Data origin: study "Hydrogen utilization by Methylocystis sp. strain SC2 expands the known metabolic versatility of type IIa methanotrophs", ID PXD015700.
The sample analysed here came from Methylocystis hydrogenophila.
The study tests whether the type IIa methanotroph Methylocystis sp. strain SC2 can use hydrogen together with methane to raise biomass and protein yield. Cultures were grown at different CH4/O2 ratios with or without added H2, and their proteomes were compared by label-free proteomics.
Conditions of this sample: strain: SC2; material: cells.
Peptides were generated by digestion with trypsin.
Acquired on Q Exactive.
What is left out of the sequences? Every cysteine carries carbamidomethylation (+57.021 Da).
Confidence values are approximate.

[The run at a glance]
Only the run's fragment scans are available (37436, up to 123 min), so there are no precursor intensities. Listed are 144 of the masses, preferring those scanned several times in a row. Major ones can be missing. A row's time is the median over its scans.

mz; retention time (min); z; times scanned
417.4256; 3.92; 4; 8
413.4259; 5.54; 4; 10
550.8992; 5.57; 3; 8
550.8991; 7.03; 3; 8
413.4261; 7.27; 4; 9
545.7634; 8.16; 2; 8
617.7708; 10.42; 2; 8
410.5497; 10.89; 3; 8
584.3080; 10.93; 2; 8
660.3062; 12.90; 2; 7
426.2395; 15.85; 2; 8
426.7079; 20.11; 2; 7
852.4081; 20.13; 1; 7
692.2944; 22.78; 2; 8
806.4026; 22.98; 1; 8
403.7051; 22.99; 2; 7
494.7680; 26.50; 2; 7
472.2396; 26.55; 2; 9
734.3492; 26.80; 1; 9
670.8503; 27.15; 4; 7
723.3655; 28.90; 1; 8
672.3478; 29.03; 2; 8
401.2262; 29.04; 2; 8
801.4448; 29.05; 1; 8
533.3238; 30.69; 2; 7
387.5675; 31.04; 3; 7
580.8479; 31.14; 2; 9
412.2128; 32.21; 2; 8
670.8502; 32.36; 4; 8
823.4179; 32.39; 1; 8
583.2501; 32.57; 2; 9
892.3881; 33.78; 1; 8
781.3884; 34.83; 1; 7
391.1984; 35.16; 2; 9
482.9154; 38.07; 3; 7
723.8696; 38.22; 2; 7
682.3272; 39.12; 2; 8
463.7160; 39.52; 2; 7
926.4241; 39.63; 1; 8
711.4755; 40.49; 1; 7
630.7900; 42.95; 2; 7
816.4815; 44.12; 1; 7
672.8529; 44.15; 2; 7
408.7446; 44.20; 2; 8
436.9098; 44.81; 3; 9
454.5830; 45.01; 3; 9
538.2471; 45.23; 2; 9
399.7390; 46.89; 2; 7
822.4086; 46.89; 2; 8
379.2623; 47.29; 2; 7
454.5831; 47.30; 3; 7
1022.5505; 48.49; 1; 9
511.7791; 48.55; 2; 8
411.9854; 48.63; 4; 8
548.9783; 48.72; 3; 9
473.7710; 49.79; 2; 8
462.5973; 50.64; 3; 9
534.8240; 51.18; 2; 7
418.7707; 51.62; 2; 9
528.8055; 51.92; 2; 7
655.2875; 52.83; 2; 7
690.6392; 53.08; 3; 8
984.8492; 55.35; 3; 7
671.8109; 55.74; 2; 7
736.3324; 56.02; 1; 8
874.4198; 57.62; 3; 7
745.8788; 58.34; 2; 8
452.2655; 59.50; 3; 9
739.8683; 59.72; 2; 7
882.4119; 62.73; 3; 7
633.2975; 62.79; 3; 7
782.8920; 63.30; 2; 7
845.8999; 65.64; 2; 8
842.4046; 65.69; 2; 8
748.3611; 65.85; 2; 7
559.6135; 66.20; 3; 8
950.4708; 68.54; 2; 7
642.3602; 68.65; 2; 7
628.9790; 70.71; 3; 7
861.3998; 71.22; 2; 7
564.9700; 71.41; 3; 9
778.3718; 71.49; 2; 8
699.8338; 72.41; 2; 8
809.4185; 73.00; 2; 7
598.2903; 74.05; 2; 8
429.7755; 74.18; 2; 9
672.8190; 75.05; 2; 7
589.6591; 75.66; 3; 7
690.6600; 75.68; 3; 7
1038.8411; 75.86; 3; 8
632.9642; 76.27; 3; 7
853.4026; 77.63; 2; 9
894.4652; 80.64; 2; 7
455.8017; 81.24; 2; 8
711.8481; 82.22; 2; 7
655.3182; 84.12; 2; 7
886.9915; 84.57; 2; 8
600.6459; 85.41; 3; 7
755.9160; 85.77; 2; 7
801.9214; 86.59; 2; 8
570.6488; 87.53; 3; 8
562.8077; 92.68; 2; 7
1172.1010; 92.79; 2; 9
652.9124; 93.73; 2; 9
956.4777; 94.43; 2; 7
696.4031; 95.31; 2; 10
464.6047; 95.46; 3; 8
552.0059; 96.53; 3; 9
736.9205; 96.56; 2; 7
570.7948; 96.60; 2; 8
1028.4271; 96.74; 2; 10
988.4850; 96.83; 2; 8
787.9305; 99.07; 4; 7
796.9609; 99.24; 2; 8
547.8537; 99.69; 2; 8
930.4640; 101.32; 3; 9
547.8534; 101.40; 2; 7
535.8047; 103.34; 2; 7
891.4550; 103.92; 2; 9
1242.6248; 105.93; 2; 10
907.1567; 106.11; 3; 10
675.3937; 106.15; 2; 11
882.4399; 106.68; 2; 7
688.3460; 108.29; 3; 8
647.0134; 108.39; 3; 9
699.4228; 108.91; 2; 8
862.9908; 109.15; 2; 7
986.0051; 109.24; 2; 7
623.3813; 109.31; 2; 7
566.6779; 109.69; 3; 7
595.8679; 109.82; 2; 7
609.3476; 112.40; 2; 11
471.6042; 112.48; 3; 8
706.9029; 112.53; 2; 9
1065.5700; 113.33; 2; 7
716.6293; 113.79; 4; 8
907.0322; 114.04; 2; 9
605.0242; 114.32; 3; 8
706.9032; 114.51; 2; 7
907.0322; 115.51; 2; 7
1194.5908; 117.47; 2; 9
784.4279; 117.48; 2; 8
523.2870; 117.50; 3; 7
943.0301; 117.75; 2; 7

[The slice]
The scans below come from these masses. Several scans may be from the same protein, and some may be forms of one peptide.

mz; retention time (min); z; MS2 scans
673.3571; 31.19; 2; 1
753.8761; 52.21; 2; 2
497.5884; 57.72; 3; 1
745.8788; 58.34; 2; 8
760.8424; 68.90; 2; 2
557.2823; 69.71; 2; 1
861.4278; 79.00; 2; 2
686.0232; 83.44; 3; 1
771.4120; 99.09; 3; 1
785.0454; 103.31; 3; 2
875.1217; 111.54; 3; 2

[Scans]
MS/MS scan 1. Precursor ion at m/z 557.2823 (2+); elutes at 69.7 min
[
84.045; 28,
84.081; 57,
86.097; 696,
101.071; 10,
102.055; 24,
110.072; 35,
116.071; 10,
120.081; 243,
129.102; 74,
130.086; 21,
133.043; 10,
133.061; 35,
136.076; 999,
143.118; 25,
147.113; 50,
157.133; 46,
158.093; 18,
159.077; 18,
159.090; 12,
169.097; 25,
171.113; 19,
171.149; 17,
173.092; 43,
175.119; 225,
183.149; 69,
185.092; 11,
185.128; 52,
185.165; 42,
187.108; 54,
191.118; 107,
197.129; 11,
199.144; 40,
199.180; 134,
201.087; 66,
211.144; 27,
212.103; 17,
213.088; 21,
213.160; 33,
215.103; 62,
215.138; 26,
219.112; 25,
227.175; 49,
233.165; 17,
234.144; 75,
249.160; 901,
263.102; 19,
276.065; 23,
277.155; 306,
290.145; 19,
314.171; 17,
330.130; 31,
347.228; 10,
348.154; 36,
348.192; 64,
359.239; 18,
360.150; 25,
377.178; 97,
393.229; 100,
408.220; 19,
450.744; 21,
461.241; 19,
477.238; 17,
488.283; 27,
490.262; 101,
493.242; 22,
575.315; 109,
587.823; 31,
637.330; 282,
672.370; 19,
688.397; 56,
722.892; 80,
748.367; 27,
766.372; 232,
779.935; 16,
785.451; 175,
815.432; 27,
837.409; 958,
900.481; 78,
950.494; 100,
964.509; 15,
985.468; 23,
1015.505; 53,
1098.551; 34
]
First choice: YLAEFLSDR
Probability correct: 99%
Protein: Ferrochelatase (hemH, A0ABX6EKG7, Methylocystis rosea)
Peak identities: 136.08 -> Y immonium | 837.41 -> y7 | 249.16 -> a2 | 86.10 -> L/I immonium | 277.16 -> b2 | 637.33 -> y5 | 120.08 -> F immonium | 766.37 -> y6 | 175.12 -> y1 | 490.26 -> y4 | 950.49 -> y8 | 377.18 -> y3 | 201.09 -> internal-AE | 348.19 -> b3 | 185.13 -> internal-LA | 157.13 -> internal-LA-CO | 173.09 -> internal-AE-CO | 348.15 -> internal-AEF | 84.05 -> E-H2O immonium | 748.37 -> y6-H2O | 360.15 -> y3-NH3 | 102.06 -> E immonium | 290.15 -> y2 | 461.24 -> internal-LAEF | 158.09 -> y1-NH3 | 314.17 -> internal-LAE | 477.24 -> b4

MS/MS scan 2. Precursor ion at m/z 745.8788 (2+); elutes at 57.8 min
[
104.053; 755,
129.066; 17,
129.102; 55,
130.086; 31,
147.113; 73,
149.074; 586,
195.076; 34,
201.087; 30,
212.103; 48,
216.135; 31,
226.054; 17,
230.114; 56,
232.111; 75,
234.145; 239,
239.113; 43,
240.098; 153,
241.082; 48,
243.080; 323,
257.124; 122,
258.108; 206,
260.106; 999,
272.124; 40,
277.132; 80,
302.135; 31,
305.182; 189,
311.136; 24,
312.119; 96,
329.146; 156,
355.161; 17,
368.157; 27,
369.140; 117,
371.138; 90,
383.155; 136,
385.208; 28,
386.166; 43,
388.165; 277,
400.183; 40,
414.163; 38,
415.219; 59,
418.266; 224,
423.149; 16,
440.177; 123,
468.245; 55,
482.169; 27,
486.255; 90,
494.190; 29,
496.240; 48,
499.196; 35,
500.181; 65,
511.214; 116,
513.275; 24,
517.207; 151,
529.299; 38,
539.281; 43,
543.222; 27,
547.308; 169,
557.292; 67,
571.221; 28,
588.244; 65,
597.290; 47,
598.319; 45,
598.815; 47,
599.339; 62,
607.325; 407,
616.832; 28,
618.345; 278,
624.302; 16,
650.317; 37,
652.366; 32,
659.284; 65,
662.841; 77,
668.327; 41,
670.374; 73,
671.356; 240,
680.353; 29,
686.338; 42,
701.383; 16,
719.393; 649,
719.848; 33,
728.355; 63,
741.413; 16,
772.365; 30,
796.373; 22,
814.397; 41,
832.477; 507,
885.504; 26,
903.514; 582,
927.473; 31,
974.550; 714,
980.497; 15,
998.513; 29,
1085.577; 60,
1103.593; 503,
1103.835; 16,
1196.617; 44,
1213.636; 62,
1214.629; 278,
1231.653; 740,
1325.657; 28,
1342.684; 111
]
First choice: MQQEAALTAELASK
Probability correct: 99%
Protein: Phasin domain-containing protein (F7D13_01360, A0ABX6EDN2, Methylocystis rosea)
Peak identities: 260.11 -> b2 | 104.05 -> M immonium | 1231.65 -> y12 | 974.55 -> y10 | 719.39 -> y7 | 903.51 -> y9 | 832.48 -> y8 | 1103.59 -> y11 | 607.33 -> y12-H2O++ | 243.08 -> b2-NH3 | 618.35 -> y6 | 1214.63 -> y12-NH3 | 388.17 -> b3 | 671.36 -> y13-H2O++ | 234.15 -> y2 | 418.27 -> y4 | 258.11 -> internal-QE | 305.18 -> y3 | 547.31 -> y5 | 329.15 -> internal-QEA | 240.10 -> internal-QE-H2O | 517.21 -> b4 | 257.12 -> internal-QQ | 1342.68 -> y13-NH3 | 371.14 -> b3-NH3 | 232.11 -> a2 | 147.11 -> y1 | 588.24 -> b5 | 500.18 -> b4-NH3 | 659.28 -> b6 | 1213.64 -> y12-H2O | 1085.58 -> y11-H2O | 415.22 -> internal-LTAE | 230.11 -> internal-QE-CO | 129.10 -> y1-H2O | 386.17 -> internal-QQE | 400.18 -> internal-QEAA | 272.12 -> internal-EAA | 529.30 -> y5-H2O | 499.20 -> b4-H2O | 302.14 -> internal-TAE | 130.09 -> y1-NH3 | 216.14 -> y2-H2O | 201.09 -> internal-EA | 772.37 -> b7 | 680.35 -> y13++ | 571.22 -> b5-NH3 | 385.21 -> internal-EAAL | 368.16 -> internal-QQE-H2O | 885.50 -> y9-H2O | 311.14 -> internal-QEA-H2O | 701.38 -> y7-H2O

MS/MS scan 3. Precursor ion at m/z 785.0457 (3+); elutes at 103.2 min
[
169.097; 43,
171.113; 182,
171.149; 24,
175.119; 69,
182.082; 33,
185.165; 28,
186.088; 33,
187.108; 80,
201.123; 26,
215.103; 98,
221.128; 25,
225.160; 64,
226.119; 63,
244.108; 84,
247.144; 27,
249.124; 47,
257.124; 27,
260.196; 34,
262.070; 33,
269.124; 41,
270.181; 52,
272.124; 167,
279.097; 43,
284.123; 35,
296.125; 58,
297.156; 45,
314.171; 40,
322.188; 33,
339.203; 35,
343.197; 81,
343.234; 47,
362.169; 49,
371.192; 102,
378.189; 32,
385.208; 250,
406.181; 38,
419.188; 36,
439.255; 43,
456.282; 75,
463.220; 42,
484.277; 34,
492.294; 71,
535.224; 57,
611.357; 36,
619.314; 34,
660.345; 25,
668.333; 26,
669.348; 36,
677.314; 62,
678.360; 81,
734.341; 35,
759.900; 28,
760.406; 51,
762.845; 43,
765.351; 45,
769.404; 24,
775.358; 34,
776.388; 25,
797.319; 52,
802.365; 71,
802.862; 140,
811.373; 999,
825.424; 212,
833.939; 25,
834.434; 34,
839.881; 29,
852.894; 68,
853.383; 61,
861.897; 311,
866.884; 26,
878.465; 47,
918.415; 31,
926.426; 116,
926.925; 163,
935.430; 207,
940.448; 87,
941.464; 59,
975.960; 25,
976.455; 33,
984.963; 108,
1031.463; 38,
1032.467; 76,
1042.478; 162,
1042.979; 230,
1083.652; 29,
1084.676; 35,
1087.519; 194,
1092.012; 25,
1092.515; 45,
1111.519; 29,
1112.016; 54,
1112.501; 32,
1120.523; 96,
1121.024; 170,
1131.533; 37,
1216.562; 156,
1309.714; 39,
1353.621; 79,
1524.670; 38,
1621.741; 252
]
First choice: IGVDVFTPGNHEFDFGEAVFR
Probability correct: 99%
Protein: Bifunctional metallophosphatase/5'-nucleotidase (EHO51_04620, A0A3G8M278, Methylocystis rosea)
Peak identities: 811.37 -> y14++ | 861.90 -> y15++ | 1621.74 -> y14 | 385.21 -> b4 | 1042.98 -> y18++ isotope | 825.42 -> y7 | 935.43 -> y16++ | 1087.52 -> y9 | 171.11 -> b2 | 1121.02 -> y20++ isotope | 272.12 -> internal-GVD | 926.93 -> y16-NH3++ | 1042.48 -> y18++ | 1216.56 -> y10 | 802.86 -> y14-NH3++ | 926.43 -> y16-H2O++ | 984.96 -> y17++ | 371.19 -> internal-GVDV | 215.10 -> internal-VD | 1120.52 -> y20++ | 940.45 -> y8 | 678.36 -> y6 | 187.11 -> internal-VD-CO | 1353.62 -> y11 | 456.28 -> a5 | 492.29 -> y4 | 802.37 -> y14-H2O++ | 175.12 -> y1 | 852.89 -> y15-H2O++ | 677.31 -> y11++ | 853.38 -> y15-NH3++ | 535.22 -> internal-PGNHE | 1112.02 -> y20-NH3++ | 270.18 -> b3 | 362.17 -> internal-DVF | 249.12 -> internal-FT | 1092.52 -> y19++ isotope | 762.85 -> y13++ | 463.22 -> internal-DVFT | 269.12 -> internal-PGN | 314.17 -> internal-VDV | 406.18 -> internal-PGNH | 734.34 -> y12++ | 484.28 -> b5 | 976.46 -> y17-NH3++ | 322.19 -> y2 | 1111.52 -> y20-H2O++ | 247.14 -> internal-VF | 221.13 -> internal-FT-CO | 1092.01 -> y19++ | 975.96 -> y17-H2O++ | 660.35 -> y6-H2O

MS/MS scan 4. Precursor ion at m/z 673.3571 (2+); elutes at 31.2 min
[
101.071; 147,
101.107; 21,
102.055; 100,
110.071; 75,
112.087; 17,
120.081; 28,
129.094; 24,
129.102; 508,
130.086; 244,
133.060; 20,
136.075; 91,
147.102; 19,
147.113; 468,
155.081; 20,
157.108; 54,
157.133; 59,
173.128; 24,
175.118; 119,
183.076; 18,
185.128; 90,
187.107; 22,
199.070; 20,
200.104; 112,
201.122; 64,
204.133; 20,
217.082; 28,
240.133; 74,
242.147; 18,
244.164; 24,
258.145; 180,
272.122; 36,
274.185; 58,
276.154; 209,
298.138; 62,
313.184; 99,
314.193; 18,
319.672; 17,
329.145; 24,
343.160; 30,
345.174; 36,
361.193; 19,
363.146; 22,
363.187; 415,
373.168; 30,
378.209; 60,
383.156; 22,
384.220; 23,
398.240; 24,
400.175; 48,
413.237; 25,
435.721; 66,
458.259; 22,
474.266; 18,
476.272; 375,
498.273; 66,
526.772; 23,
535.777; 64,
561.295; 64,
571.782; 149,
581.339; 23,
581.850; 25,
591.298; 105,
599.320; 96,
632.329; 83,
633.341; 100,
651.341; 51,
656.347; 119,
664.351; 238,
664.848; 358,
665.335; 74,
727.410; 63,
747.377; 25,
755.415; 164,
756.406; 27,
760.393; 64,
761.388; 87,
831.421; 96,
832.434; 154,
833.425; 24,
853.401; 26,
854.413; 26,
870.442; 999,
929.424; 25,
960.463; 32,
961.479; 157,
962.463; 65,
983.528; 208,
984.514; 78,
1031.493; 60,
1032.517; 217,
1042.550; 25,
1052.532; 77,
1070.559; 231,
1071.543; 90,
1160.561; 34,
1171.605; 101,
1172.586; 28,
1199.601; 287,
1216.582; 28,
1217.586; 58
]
First choice: unassigned

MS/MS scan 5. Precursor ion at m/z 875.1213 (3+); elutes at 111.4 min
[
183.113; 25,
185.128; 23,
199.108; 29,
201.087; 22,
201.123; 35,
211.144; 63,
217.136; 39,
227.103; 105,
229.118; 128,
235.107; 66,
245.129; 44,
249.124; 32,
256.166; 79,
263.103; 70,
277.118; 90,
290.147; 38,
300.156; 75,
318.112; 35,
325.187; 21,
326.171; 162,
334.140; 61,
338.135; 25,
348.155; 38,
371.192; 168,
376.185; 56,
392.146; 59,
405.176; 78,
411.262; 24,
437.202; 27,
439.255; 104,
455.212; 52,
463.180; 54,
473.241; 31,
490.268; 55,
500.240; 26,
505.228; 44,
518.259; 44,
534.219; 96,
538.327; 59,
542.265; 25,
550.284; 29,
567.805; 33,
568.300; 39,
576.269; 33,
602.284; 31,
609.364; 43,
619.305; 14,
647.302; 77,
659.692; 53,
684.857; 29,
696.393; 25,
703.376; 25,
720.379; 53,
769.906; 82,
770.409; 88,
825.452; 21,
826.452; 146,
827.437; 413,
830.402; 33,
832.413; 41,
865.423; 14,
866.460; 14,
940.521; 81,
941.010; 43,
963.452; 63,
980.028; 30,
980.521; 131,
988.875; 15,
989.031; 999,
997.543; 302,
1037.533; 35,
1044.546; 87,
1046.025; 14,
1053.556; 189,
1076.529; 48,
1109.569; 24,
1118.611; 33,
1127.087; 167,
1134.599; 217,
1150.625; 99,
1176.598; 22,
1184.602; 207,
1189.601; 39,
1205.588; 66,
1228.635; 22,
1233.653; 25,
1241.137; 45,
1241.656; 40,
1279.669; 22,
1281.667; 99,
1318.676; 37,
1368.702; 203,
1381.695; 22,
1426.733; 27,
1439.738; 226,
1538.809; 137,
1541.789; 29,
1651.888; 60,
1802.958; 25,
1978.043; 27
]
First choice: AALDFEPEVIVASFHGLPQAQIDR
Probability correct: 99%
Protein: Ferrochelatase (hemH, A0ABX6EKG7, Methylocystis rosea)
Peak identities: 989.03 -> y18++ | 827.44 -> y7 | 997.54 -> y9 | 1439.74 -> y13 | 1134.60 -> y10 | 1368.70 -> y12 | 1053.56 -> y19++ | 371.19 -> b4 | 1127.09 -> y20++ | 326.17 -> internal-PEV | 826.45 -> y15++ | 1538.81 -> y14 | 980.52 -> y9-NH3 | 229.12 -> internal-LD | 227.10 -> internal-EP | 439.26 -> internal-PEVI | 1281.67 -> y11 | 277.12 -> internal-FE | 770.41 -> y14++ isotope | 1044.55 -> y19-H2O++ | 769.91 -> y14++ | 940.52 -> y8 | 256.17 -> b3 | 647.30 -> b6 | 300.16 -> internal-ALD | 263.10 -> internal-DF | 235.11 -> internal-SF | 211.14 -> internal-LP | 1651.89 -> y15 | 392.15 -> internal-DFE | 538.33 -> internal-PEVIV | 376.19 -> internal-LDF | 490.27 -> y9-H2O++ | 720.38 -> y13++ | 455.21 -> internal-EPEV | 1241.14 -> y22++ | 518.26 -> b5 | 505.23 -> internal-LDFE | 609.36 -> internal-PEVIVA | 290.15 -> y2 | 201.12 -> internal-LD-CO | 567.81 -> y10++ | 249.12 -> internal-FE-CO | 980.03 -> y18-H2O++ | 199.11 -> internal-EP-CO | 684.86 -> y12++ | 185.13 -> internal-AL | 619.31 -> a6

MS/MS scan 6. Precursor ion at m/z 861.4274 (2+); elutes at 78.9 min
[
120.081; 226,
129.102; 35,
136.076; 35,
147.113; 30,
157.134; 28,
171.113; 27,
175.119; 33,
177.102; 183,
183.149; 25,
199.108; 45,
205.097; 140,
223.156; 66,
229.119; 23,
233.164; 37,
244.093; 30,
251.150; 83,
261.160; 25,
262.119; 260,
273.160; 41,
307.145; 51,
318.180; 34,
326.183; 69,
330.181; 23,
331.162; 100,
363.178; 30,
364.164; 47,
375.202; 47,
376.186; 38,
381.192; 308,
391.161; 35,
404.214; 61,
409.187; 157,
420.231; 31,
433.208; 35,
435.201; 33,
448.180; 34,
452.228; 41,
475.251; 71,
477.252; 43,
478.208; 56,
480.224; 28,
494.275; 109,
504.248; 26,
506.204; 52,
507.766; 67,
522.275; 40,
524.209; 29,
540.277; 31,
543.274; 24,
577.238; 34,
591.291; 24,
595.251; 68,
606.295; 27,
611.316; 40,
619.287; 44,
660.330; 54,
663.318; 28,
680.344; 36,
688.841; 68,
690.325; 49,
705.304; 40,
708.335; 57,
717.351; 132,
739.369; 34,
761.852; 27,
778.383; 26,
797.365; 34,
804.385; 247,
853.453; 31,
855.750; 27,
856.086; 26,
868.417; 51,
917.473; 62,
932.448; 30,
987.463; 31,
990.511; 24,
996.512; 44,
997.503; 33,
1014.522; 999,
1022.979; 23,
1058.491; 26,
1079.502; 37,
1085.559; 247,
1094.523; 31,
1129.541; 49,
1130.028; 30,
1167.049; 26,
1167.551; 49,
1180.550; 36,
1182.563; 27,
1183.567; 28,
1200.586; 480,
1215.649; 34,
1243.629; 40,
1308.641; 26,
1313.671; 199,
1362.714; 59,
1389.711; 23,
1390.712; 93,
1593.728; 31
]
First choice: GFGFIDAPISGGQAGAEK
Probability correct: 99%
Protein: NAD(P)-dependent oxidoreductase (F7D13_10730, A0ABX6EIJ1, Methylocystis rosea)
Peak identities: 1014.52 -> y11 | 1200.59 -> y13 | 381.19 -> a4 | 262.12 -> b3 | 804.39 -> y9 | 1085.56 -> y12 | 120.08 -> F immonium | 1313.67 -> y14 | 177.10 -> a2 | 409.19 -> b4 | 205.10 -> b2 | 717.35 -> y8 | 494.28 -> a5 | 475.25 -> y5 | 507.77 -> y11++ | 917.47 -> y10 | 404.21 -> y4 | 708.34 -> b7 | 660.33 -> y7 | 690.33 -> b7-H2O | 619.29 -> b6-H2O | 996.51 -> y11-H2O | 522.28 -> b5 | 376.19 -> internal-FID | 233.16 -> internal-FI-CO | 680.34 -> a7 | 129.10 -> y1-H2O | 433.21 -> internal-GFID | 318.18 -> internal-GFI | 997.50 -> y11-NH3 | 540.28 -> internal-PISGGQ | 147.11 -> y1 | 1183.57 -> y13-NH3 | 261.16 -> internal-FI | 229.12 -> internal-ID

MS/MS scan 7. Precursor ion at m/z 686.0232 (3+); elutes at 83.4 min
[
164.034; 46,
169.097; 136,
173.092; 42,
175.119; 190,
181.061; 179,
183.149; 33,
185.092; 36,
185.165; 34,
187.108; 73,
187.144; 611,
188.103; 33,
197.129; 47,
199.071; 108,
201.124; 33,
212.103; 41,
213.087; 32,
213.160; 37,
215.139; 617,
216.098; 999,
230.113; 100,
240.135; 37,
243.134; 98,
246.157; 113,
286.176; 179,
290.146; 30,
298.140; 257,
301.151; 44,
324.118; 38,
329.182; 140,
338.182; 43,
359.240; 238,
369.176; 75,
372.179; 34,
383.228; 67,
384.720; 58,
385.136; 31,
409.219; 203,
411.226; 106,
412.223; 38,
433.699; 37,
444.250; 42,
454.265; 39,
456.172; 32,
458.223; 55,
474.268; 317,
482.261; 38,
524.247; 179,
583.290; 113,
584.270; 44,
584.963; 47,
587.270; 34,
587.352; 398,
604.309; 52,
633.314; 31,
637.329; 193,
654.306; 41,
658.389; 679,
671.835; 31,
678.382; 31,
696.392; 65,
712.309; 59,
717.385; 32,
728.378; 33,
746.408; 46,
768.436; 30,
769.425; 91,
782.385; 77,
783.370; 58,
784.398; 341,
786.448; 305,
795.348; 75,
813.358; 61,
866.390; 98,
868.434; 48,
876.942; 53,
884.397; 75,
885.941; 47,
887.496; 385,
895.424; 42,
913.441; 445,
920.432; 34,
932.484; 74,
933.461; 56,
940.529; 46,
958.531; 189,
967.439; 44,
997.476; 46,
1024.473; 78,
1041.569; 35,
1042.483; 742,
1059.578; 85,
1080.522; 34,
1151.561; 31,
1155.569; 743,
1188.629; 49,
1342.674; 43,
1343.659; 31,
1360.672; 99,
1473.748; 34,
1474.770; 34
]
First choice: none found

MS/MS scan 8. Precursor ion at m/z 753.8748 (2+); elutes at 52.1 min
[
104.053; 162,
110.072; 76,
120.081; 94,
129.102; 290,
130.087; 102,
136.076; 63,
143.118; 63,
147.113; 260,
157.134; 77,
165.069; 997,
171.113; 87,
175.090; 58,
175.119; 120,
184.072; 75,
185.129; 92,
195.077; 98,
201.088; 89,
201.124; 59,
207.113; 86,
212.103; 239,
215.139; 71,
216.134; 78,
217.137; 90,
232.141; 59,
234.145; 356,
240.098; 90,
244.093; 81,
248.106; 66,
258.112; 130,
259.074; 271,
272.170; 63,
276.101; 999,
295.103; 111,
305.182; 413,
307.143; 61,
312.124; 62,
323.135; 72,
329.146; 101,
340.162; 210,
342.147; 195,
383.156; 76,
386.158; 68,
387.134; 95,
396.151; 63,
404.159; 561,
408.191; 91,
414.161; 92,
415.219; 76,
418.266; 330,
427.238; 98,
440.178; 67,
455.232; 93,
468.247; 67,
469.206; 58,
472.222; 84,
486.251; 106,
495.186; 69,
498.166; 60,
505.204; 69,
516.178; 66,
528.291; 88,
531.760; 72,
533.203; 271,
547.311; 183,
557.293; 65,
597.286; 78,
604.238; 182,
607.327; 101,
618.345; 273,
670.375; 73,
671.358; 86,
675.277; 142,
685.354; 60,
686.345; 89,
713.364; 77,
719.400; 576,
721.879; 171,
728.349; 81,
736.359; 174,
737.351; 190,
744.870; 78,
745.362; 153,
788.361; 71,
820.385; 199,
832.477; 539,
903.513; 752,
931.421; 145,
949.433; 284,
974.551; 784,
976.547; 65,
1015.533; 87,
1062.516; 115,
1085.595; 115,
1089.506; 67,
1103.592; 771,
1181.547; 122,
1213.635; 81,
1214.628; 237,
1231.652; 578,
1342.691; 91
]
Against scan 2, the neutral mass is about 15.99 Da heavier. The peaks in common include scan 2's y5, y6, y7, y8, y9, y10, y11 and y12. Moved by the same mass: that scan's b2 to 276.10, b3 to 404.16, b4 to 533.20, b5 to 604.24, b6 to 675.28.
First choice: M[Oxidation]QQEAALTAELASK
Probability correct: 99%
Protein: Phasin domain-containing protein (F7D13_01360, A0ABX6EDN2, Methylocystis rosea)
Peak identities: 276.10 -> b2 | 974.55 -> y10 | 1103.59 -> y11 | 903.51 -> y9 | 1231.65 -> y12 | 719.40 -> y7 | 404.16 -> b3 | 832.48 -> y8 | 305.18 -> y3 | 234.15 -> y2 | 418.27 -> y4 | 129.10 -> y1-H2O | 618.35 -> y6 | 533.20 -> b4 | 259.07 -> b2-NH3 | 147.11 -> y1 | 212.10 -> b2-CH4SO | 1214.63 -> y12-NH3 | 340.16 -> b3-CH4SO | 547.31 -> y5 | 604.24 -> b5 | 721.88 -> precursor-CH4SO++ | 104.05 -> M immonium | 745.36 -> precursor-NH3++ | 675.28 -> b6 | 130.09 -> y1-NH3 | 607.33 -> y12-H2O++ | 329.15 -> internal-QEA | 387.13 -> b3-NH3 | 185.13 -> internal-AL | 1342.69 -> y13-NH3 | 201.09 -> internal-EA | 671.36 -> y13-H2O++ | 1213.64 -> y12-H2O | 744.87 -> precursor-H2O++ | 216.13 -> y2-H2O | 157.13 -> internal-AL-CO | 415.22 -> internal-LTAE | 788.36 -> b7 | 215.14 -> internal-LT | 505.20 -> a4 | 516.18 -> b4-NH3 | 248.11 -> a2 | 469.21 -> b4-CH4SO

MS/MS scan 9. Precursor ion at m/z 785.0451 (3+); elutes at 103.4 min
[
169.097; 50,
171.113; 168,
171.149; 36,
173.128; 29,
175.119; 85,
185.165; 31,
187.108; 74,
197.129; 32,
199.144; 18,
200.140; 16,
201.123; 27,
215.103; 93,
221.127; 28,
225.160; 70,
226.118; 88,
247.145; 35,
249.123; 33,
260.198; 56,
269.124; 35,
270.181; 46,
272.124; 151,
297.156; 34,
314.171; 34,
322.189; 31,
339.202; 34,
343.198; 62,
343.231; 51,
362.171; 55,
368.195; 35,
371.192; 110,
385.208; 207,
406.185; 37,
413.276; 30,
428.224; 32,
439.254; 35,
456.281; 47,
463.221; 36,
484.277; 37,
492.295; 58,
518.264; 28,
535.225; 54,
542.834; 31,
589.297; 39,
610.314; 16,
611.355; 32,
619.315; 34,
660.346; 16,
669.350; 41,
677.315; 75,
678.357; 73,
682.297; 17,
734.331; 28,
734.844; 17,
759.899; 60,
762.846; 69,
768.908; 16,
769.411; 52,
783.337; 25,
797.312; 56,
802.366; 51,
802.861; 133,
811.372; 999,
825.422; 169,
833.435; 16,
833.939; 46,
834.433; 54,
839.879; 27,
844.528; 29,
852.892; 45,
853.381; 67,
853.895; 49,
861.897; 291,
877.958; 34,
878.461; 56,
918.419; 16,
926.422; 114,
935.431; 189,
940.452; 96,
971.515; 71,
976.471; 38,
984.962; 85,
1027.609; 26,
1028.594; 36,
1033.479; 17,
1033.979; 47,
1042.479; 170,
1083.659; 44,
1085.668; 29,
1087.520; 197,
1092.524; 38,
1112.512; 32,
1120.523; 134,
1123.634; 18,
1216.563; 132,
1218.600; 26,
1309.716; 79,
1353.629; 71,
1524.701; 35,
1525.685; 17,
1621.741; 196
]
The same precursor as scan 3 and at about the same time. Shared peaks include that scan's y13++, y14, y14++, y15++, y16++, y17++, y18++ and y20++.
First choice: IGVDVFTPGNHEFDFGEAVFR
Probability correct: 99%
Protein: Bifunctional metallophosphatase/5'-nucleotidase (EHO51_04620, A0A3G8M278, Methylocystis rosea)
Peak identities: 811.37 -> y14++ | 861.90 -> y15++ | 385.21 -> b4 | 1087.52 -> y9 | 1621.74 -> y14 | 935.43 -> y16++ | 1042.48 -> y18++ | 825.42 -> y7 | 171.11 -> b2 | 272.12 -> internal-GVD | 1120.52 -> y20++ | 802.86 -> y14-NH3++ | 1216.56 -> y10 | 926.42 -> y16-H2O++ | 371.19 -> internal-GVDV | 940.45 -> y8 | 215.10 -> internal-VD | 175.12 -> y1 | 984.96 -> y17++ | 677.32 -> y11++ | 187.11 -> internal-VD-CO | 678.36 -> y6 | 1353.63 -> y11 | 762.85 -> y13++ | 853.38 -> y15-NH3++ | 492.30 -> y4 | 362.17 -> internal-DVF | 535.23 -> internal-PGNHE | 802.37 -> y14-H2O++ | 456.28 -> a5 | 270.18 -> b3 | 852.89 -> y15-H2O++ | 484.28 -> b5 | 406.19 -> internal-PGNH | 463.22 -> internal-DVFT | 269.12 -> internal-PGN | 247.15 -> internal-VF | 314.17 -> internal-VDV | 249.12 -> internal-FT | 322.19 -> y2 | 734.33 -> y12++ | 221.13 -> internal-FT-CO | 1033.48 -> y18-H2O++ | 682.30 -> internal-PGNHEF | 660.35 -> y6-H2O

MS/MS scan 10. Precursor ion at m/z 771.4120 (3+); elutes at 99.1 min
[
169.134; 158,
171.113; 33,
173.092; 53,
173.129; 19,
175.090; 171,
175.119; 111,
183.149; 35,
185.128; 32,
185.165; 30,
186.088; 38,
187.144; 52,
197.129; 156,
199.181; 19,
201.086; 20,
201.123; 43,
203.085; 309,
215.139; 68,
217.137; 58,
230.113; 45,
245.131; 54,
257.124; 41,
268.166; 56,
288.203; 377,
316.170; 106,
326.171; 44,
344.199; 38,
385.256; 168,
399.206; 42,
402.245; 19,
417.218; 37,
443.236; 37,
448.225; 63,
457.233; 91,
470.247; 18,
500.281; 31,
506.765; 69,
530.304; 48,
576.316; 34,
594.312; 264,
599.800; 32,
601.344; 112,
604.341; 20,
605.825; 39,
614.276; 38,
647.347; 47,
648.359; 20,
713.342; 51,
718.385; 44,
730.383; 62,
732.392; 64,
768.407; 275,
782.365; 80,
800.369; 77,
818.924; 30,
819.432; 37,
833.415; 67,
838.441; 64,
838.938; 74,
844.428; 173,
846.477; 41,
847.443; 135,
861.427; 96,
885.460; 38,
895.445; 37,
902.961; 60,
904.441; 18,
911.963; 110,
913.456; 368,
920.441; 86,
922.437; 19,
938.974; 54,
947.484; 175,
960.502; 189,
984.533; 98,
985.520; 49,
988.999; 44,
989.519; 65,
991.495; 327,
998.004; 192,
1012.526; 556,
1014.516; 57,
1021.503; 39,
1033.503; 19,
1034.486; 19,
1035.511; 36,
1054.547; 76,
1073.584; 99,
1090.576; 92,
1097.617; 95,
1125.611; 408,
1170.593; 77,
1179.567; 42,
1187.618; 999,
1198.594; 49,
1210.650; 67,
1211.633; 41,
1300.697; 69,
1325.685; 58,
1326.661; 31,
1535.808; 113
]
First choice: MNRPDVSIVIPVFNEAQNLR
Probability correct: 99%
Protein: Glycosyltransferase family 2 protein (F7D13_16300, A0ABX6EKZ2, Methylocystis rosea)
Peak identities: 1187.62 -> y10 | 1012.53 -> b9 | 1125.61 -> b10 | 288.20 -> y2 | 913.46 -> b8 | 991.50 -> y8 | 594.31 -> y10++ | 947.48 -> b17-NH3++ | 844.43 -> y7 | 169.13 -> internal-PV-CO | 197.13 -> internal-PV | 847.44 -> b15-H2O++ | 601.34 -> y5 | 175.12 -> y1 | 984.53 -> a9 | 1097.62 -> a10 | 457.23 -> b8++ | 782.37 -> b7-H2O | 800.37 -> b7 | 1170.59 -> y10-NH3 | 1300.70 -> y11 | 506.77 -> b9++ | 448.23 -> b8-H2O++ | 730.38 -> y6 | 173.09 -> internal-EA-CO | 713.34 -> b6 | 530.30 -> y4 | 201.12 -> internal-SI | 885.46 -> a8 | 614.28 -> b5 | 344.20 -> internal-PVF | 895.45 -> b8-H2O | 201.09 -> internal-EA | 402.25 -> y3 | 173.13 -> internal-SI-CO

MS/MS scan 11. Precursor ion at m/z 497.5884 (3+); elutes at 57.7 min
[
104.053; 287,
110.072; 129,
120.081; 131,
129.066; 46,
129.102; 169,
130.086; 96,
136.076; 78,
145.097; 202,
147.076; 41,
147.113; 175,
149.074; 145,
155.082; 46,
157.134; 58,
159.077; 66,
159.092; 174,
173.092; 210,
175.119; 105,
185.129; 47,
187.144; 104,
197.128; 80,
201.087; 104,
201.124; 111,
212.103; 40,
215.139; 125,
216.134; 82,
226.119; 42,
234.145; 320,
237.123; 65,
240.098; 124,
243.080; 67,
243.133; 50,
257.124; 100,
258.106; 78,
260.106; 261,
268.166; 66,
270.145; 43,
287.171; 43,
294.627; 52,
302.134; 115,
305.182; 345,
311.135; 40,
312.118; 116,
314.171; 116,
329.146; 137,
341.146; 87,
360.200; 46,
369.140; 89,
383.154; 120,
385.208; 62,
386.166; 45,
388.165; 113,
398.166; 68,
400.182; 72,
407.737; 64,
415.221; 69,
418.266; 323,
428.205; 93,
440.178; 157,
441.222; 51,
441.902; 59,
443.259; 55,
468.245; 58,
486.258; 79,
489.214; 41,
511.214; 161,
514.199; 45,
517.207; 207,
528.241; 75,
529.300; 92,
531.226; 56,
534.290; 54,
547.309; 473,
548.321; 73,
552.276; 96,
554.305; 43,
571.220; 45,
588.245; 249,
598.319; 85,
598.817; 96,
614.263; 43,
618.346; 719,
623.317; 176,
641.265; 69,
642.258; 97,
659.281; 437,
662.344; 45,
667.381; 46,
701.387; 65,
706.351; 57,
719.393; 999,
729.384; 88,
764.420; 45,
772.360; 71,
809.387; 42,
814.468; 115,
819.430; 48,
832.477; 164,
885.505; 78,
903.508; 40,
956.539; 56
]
Same neutral mass as scan 2, at another charge and at about the same time. The peaks in common include scan 2's y2, y3, y4, y5, y6, y7, y8 and y9.
First choice: MQQEAALTAELASK
Probability correct: 99%
Protein: Phasin domain-containing protein (F7D13_01360, A0ABX6EDN2, Methylocystis rosea)
Peak identities: 719.39 -> y7 | 618.35 -> y6 | 547.31 -> y5 | 659.28 -> b6 | 305.18 -> y3 | 418.27 -> y4 | 234.15 -> y2 | 104.05 -> M immonium | 260.11 -> b2 | 588.25 -> b5 | 173.09 -> internal-TA | 517.21 -> b4 | 145.10 -> internal-TA-CO | 147.11 -> y1 | 129.10 -> y1-H2O | 832.48 -> y8 | 329.15 -> internal-QEA | 215.14 -> internal-LT | 240.10 -> internal-QE-H2O | 314.17 -> internal-AEL | 814.47 -> y8-H2O | 302.13 -> internal-TAE | 388.17 -> b3 | 201.12 -> y4-NH3++ | 201.09 -> internal-EA | 187.14 -> internal-LT-CO | 257.12 -> internal-QQ | 642.26 -> b6-NH3 | 130.09 -> y1-NH3 | 529.30 -> y5-H2O | 216.13 -> y2-H2O | 197.13 -> internal-LT-H2O | 258.11 -> internal-QE | 885.51 -> y9-H2O | 400.18 -> internal-QEAA | 772.36 -> b7 | 415.22 -> internal-LTAE | 641.27 -> b6-H2O | 243.08 -> b2-NH3 | 159.08 -> internal-AS | 701.39 -> y7-H2O | 407.74 -> y8-H2O++ | 385.21 -> internal-EAAL | 157.13 -> internal-AL-CO | 956.54 -> y10-H2O | 443.26 -> y9-H2O++ | 243.13 -> internal-EL | 185.13 -> internal-AL | 360.20 -> y7++ | 155.08 -> internal-TA-H2O | 571.22 -> b5-NH3 | 386.17 -> internal-QQE | 287.17 -> y3-H2O | 489.21 -> a4 | 903.51 -> y9 | 311.14 -> internal-QEA-H2O

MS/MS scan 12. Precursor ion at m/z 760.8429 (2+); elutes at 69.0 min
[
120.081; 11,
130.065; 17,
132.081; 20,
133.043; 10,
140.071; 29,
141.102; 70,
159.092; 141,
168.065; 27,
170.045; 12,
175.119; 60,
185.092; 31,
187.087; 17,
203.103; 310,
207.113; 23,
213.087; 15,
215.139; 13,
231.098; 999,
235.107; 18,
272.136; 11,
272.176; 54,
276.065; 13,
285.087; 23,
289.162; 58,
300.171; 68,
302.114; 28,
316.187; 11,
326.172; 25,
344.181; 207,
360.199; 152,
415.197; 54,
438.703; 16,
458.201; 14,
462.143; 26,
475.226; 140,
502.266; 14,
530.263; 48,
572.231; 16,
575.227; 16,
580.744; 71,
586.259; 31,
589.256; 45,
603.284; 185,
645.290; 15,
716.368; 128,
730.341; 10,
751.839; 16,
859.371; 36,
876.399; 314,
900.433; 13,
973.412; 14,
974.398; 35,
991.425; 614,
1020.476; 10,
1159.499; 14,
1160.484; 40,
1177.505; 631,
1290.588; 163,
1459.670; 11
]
First choice: TEIWDCLQDANR
Probability correct: 99%
Protein: Phasin domain-containing protein (F7D13_01360, A0ABX6EDN2, Methylocystis rosea)
Peak identities: 231.10 -> b2 | 1177.51 -> y9 | 991.43 -> y8 | 876.40 -> y7 | 203.10 -> a2 | 344.18 -> b3 | 603.28 -> y5 | 1290.59 -> y10 | 360.20 -> y3 | 159.09 -> W immonium | 475.23 -> y4 | 716.37 -> y6 | 580.74 -> y9-NH3++ | 300.17 -> internal-IW | 175.12 -> y1 | 289.16 -> y2 | 272.18 -> internal-IW-CO | 415.20 -> internal-IWD | 530.26 -> b4 | 589.26 -> y9++ | 1160.48 -> y9-NH3 | 859.37 -> y7-NH3 | 974.40 -> y8-NH3 | 586.26 -> y5-NH3 | 302.11 -> internal-WD | 462.14 -> internal-WDC | 326.17 -> b3-H2O | 575.23 -> internal-IWDC | 751.84 -> precursor-H2O++ | 438.70 -> y7++ | 645.29 -> b5 | 213.09 -> b2-H2O | 1159.50 -> y9-H2O | 973.41 -> y8-H2O | 502.27 -> a4 | 458.20 -> y4-NH3 | 276.07 -> internal-DC | 272.14 -> y2-NH3 | 316.19 -> a3 | 133.04 -> C(cam) immonium

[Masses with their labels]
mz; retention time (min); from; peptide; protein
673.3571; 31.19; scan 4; unknown; -
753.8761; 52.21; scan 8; M[Oxidation]QQEAALTAELASK; Phasin domain-containing protein (A0ABX6EDN2)
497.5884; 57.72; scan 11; MQQEAALTAELASK; Phasin domain-containing protein (A0ABX6EDN2)
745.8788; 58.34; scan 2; MQQEAALTAELASK; Phasin domain-containing protein (A0ABX6EDN2)
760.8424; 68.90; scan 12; TEIWDCLQDANR; Phasin domain-containing protein (A0ABX6EDN2)
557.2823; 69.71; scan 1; YLAEFLSDR; hemH
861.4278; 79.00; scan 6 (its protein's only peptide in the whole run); GFGFIDAPISGGQAGAEK; NAD(P)-dependent oxidoreductase (A0ABX6EIJ1) (rests on one peptide)
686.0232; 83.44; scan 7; unknown; -
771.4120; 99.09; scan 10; MNRPDVSIVIPVFNEAQNLR; Glycosyltransferase family 2 protein (A0ABX6EKZ2)
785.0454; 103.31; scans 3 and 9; IGVDVFTPGNHEFDFGEAVFR; Bifunctional metallophosphatase/5'-nucleotidase (A0A3G8M278)
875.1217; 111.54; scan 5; AALDFEPEVIVASFHGLPQAQIDR; hemH

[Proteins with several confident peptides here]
- Scans 1 and 5: 2 peptides of Ferrochelatase (hemH, A0ABX6EKG7, Methylocystis rosea). These scans cover residues 33-41 and 191-214 of its 335 residues.
- Scans 2, 8, 11 and 12: 2 peptides of Phasin domain-containing protein (F7D13_01360, A0ABX6EDN2, Methylocystis rosea). These scans cover residues 37-48 and 54-67 of its 131 residues.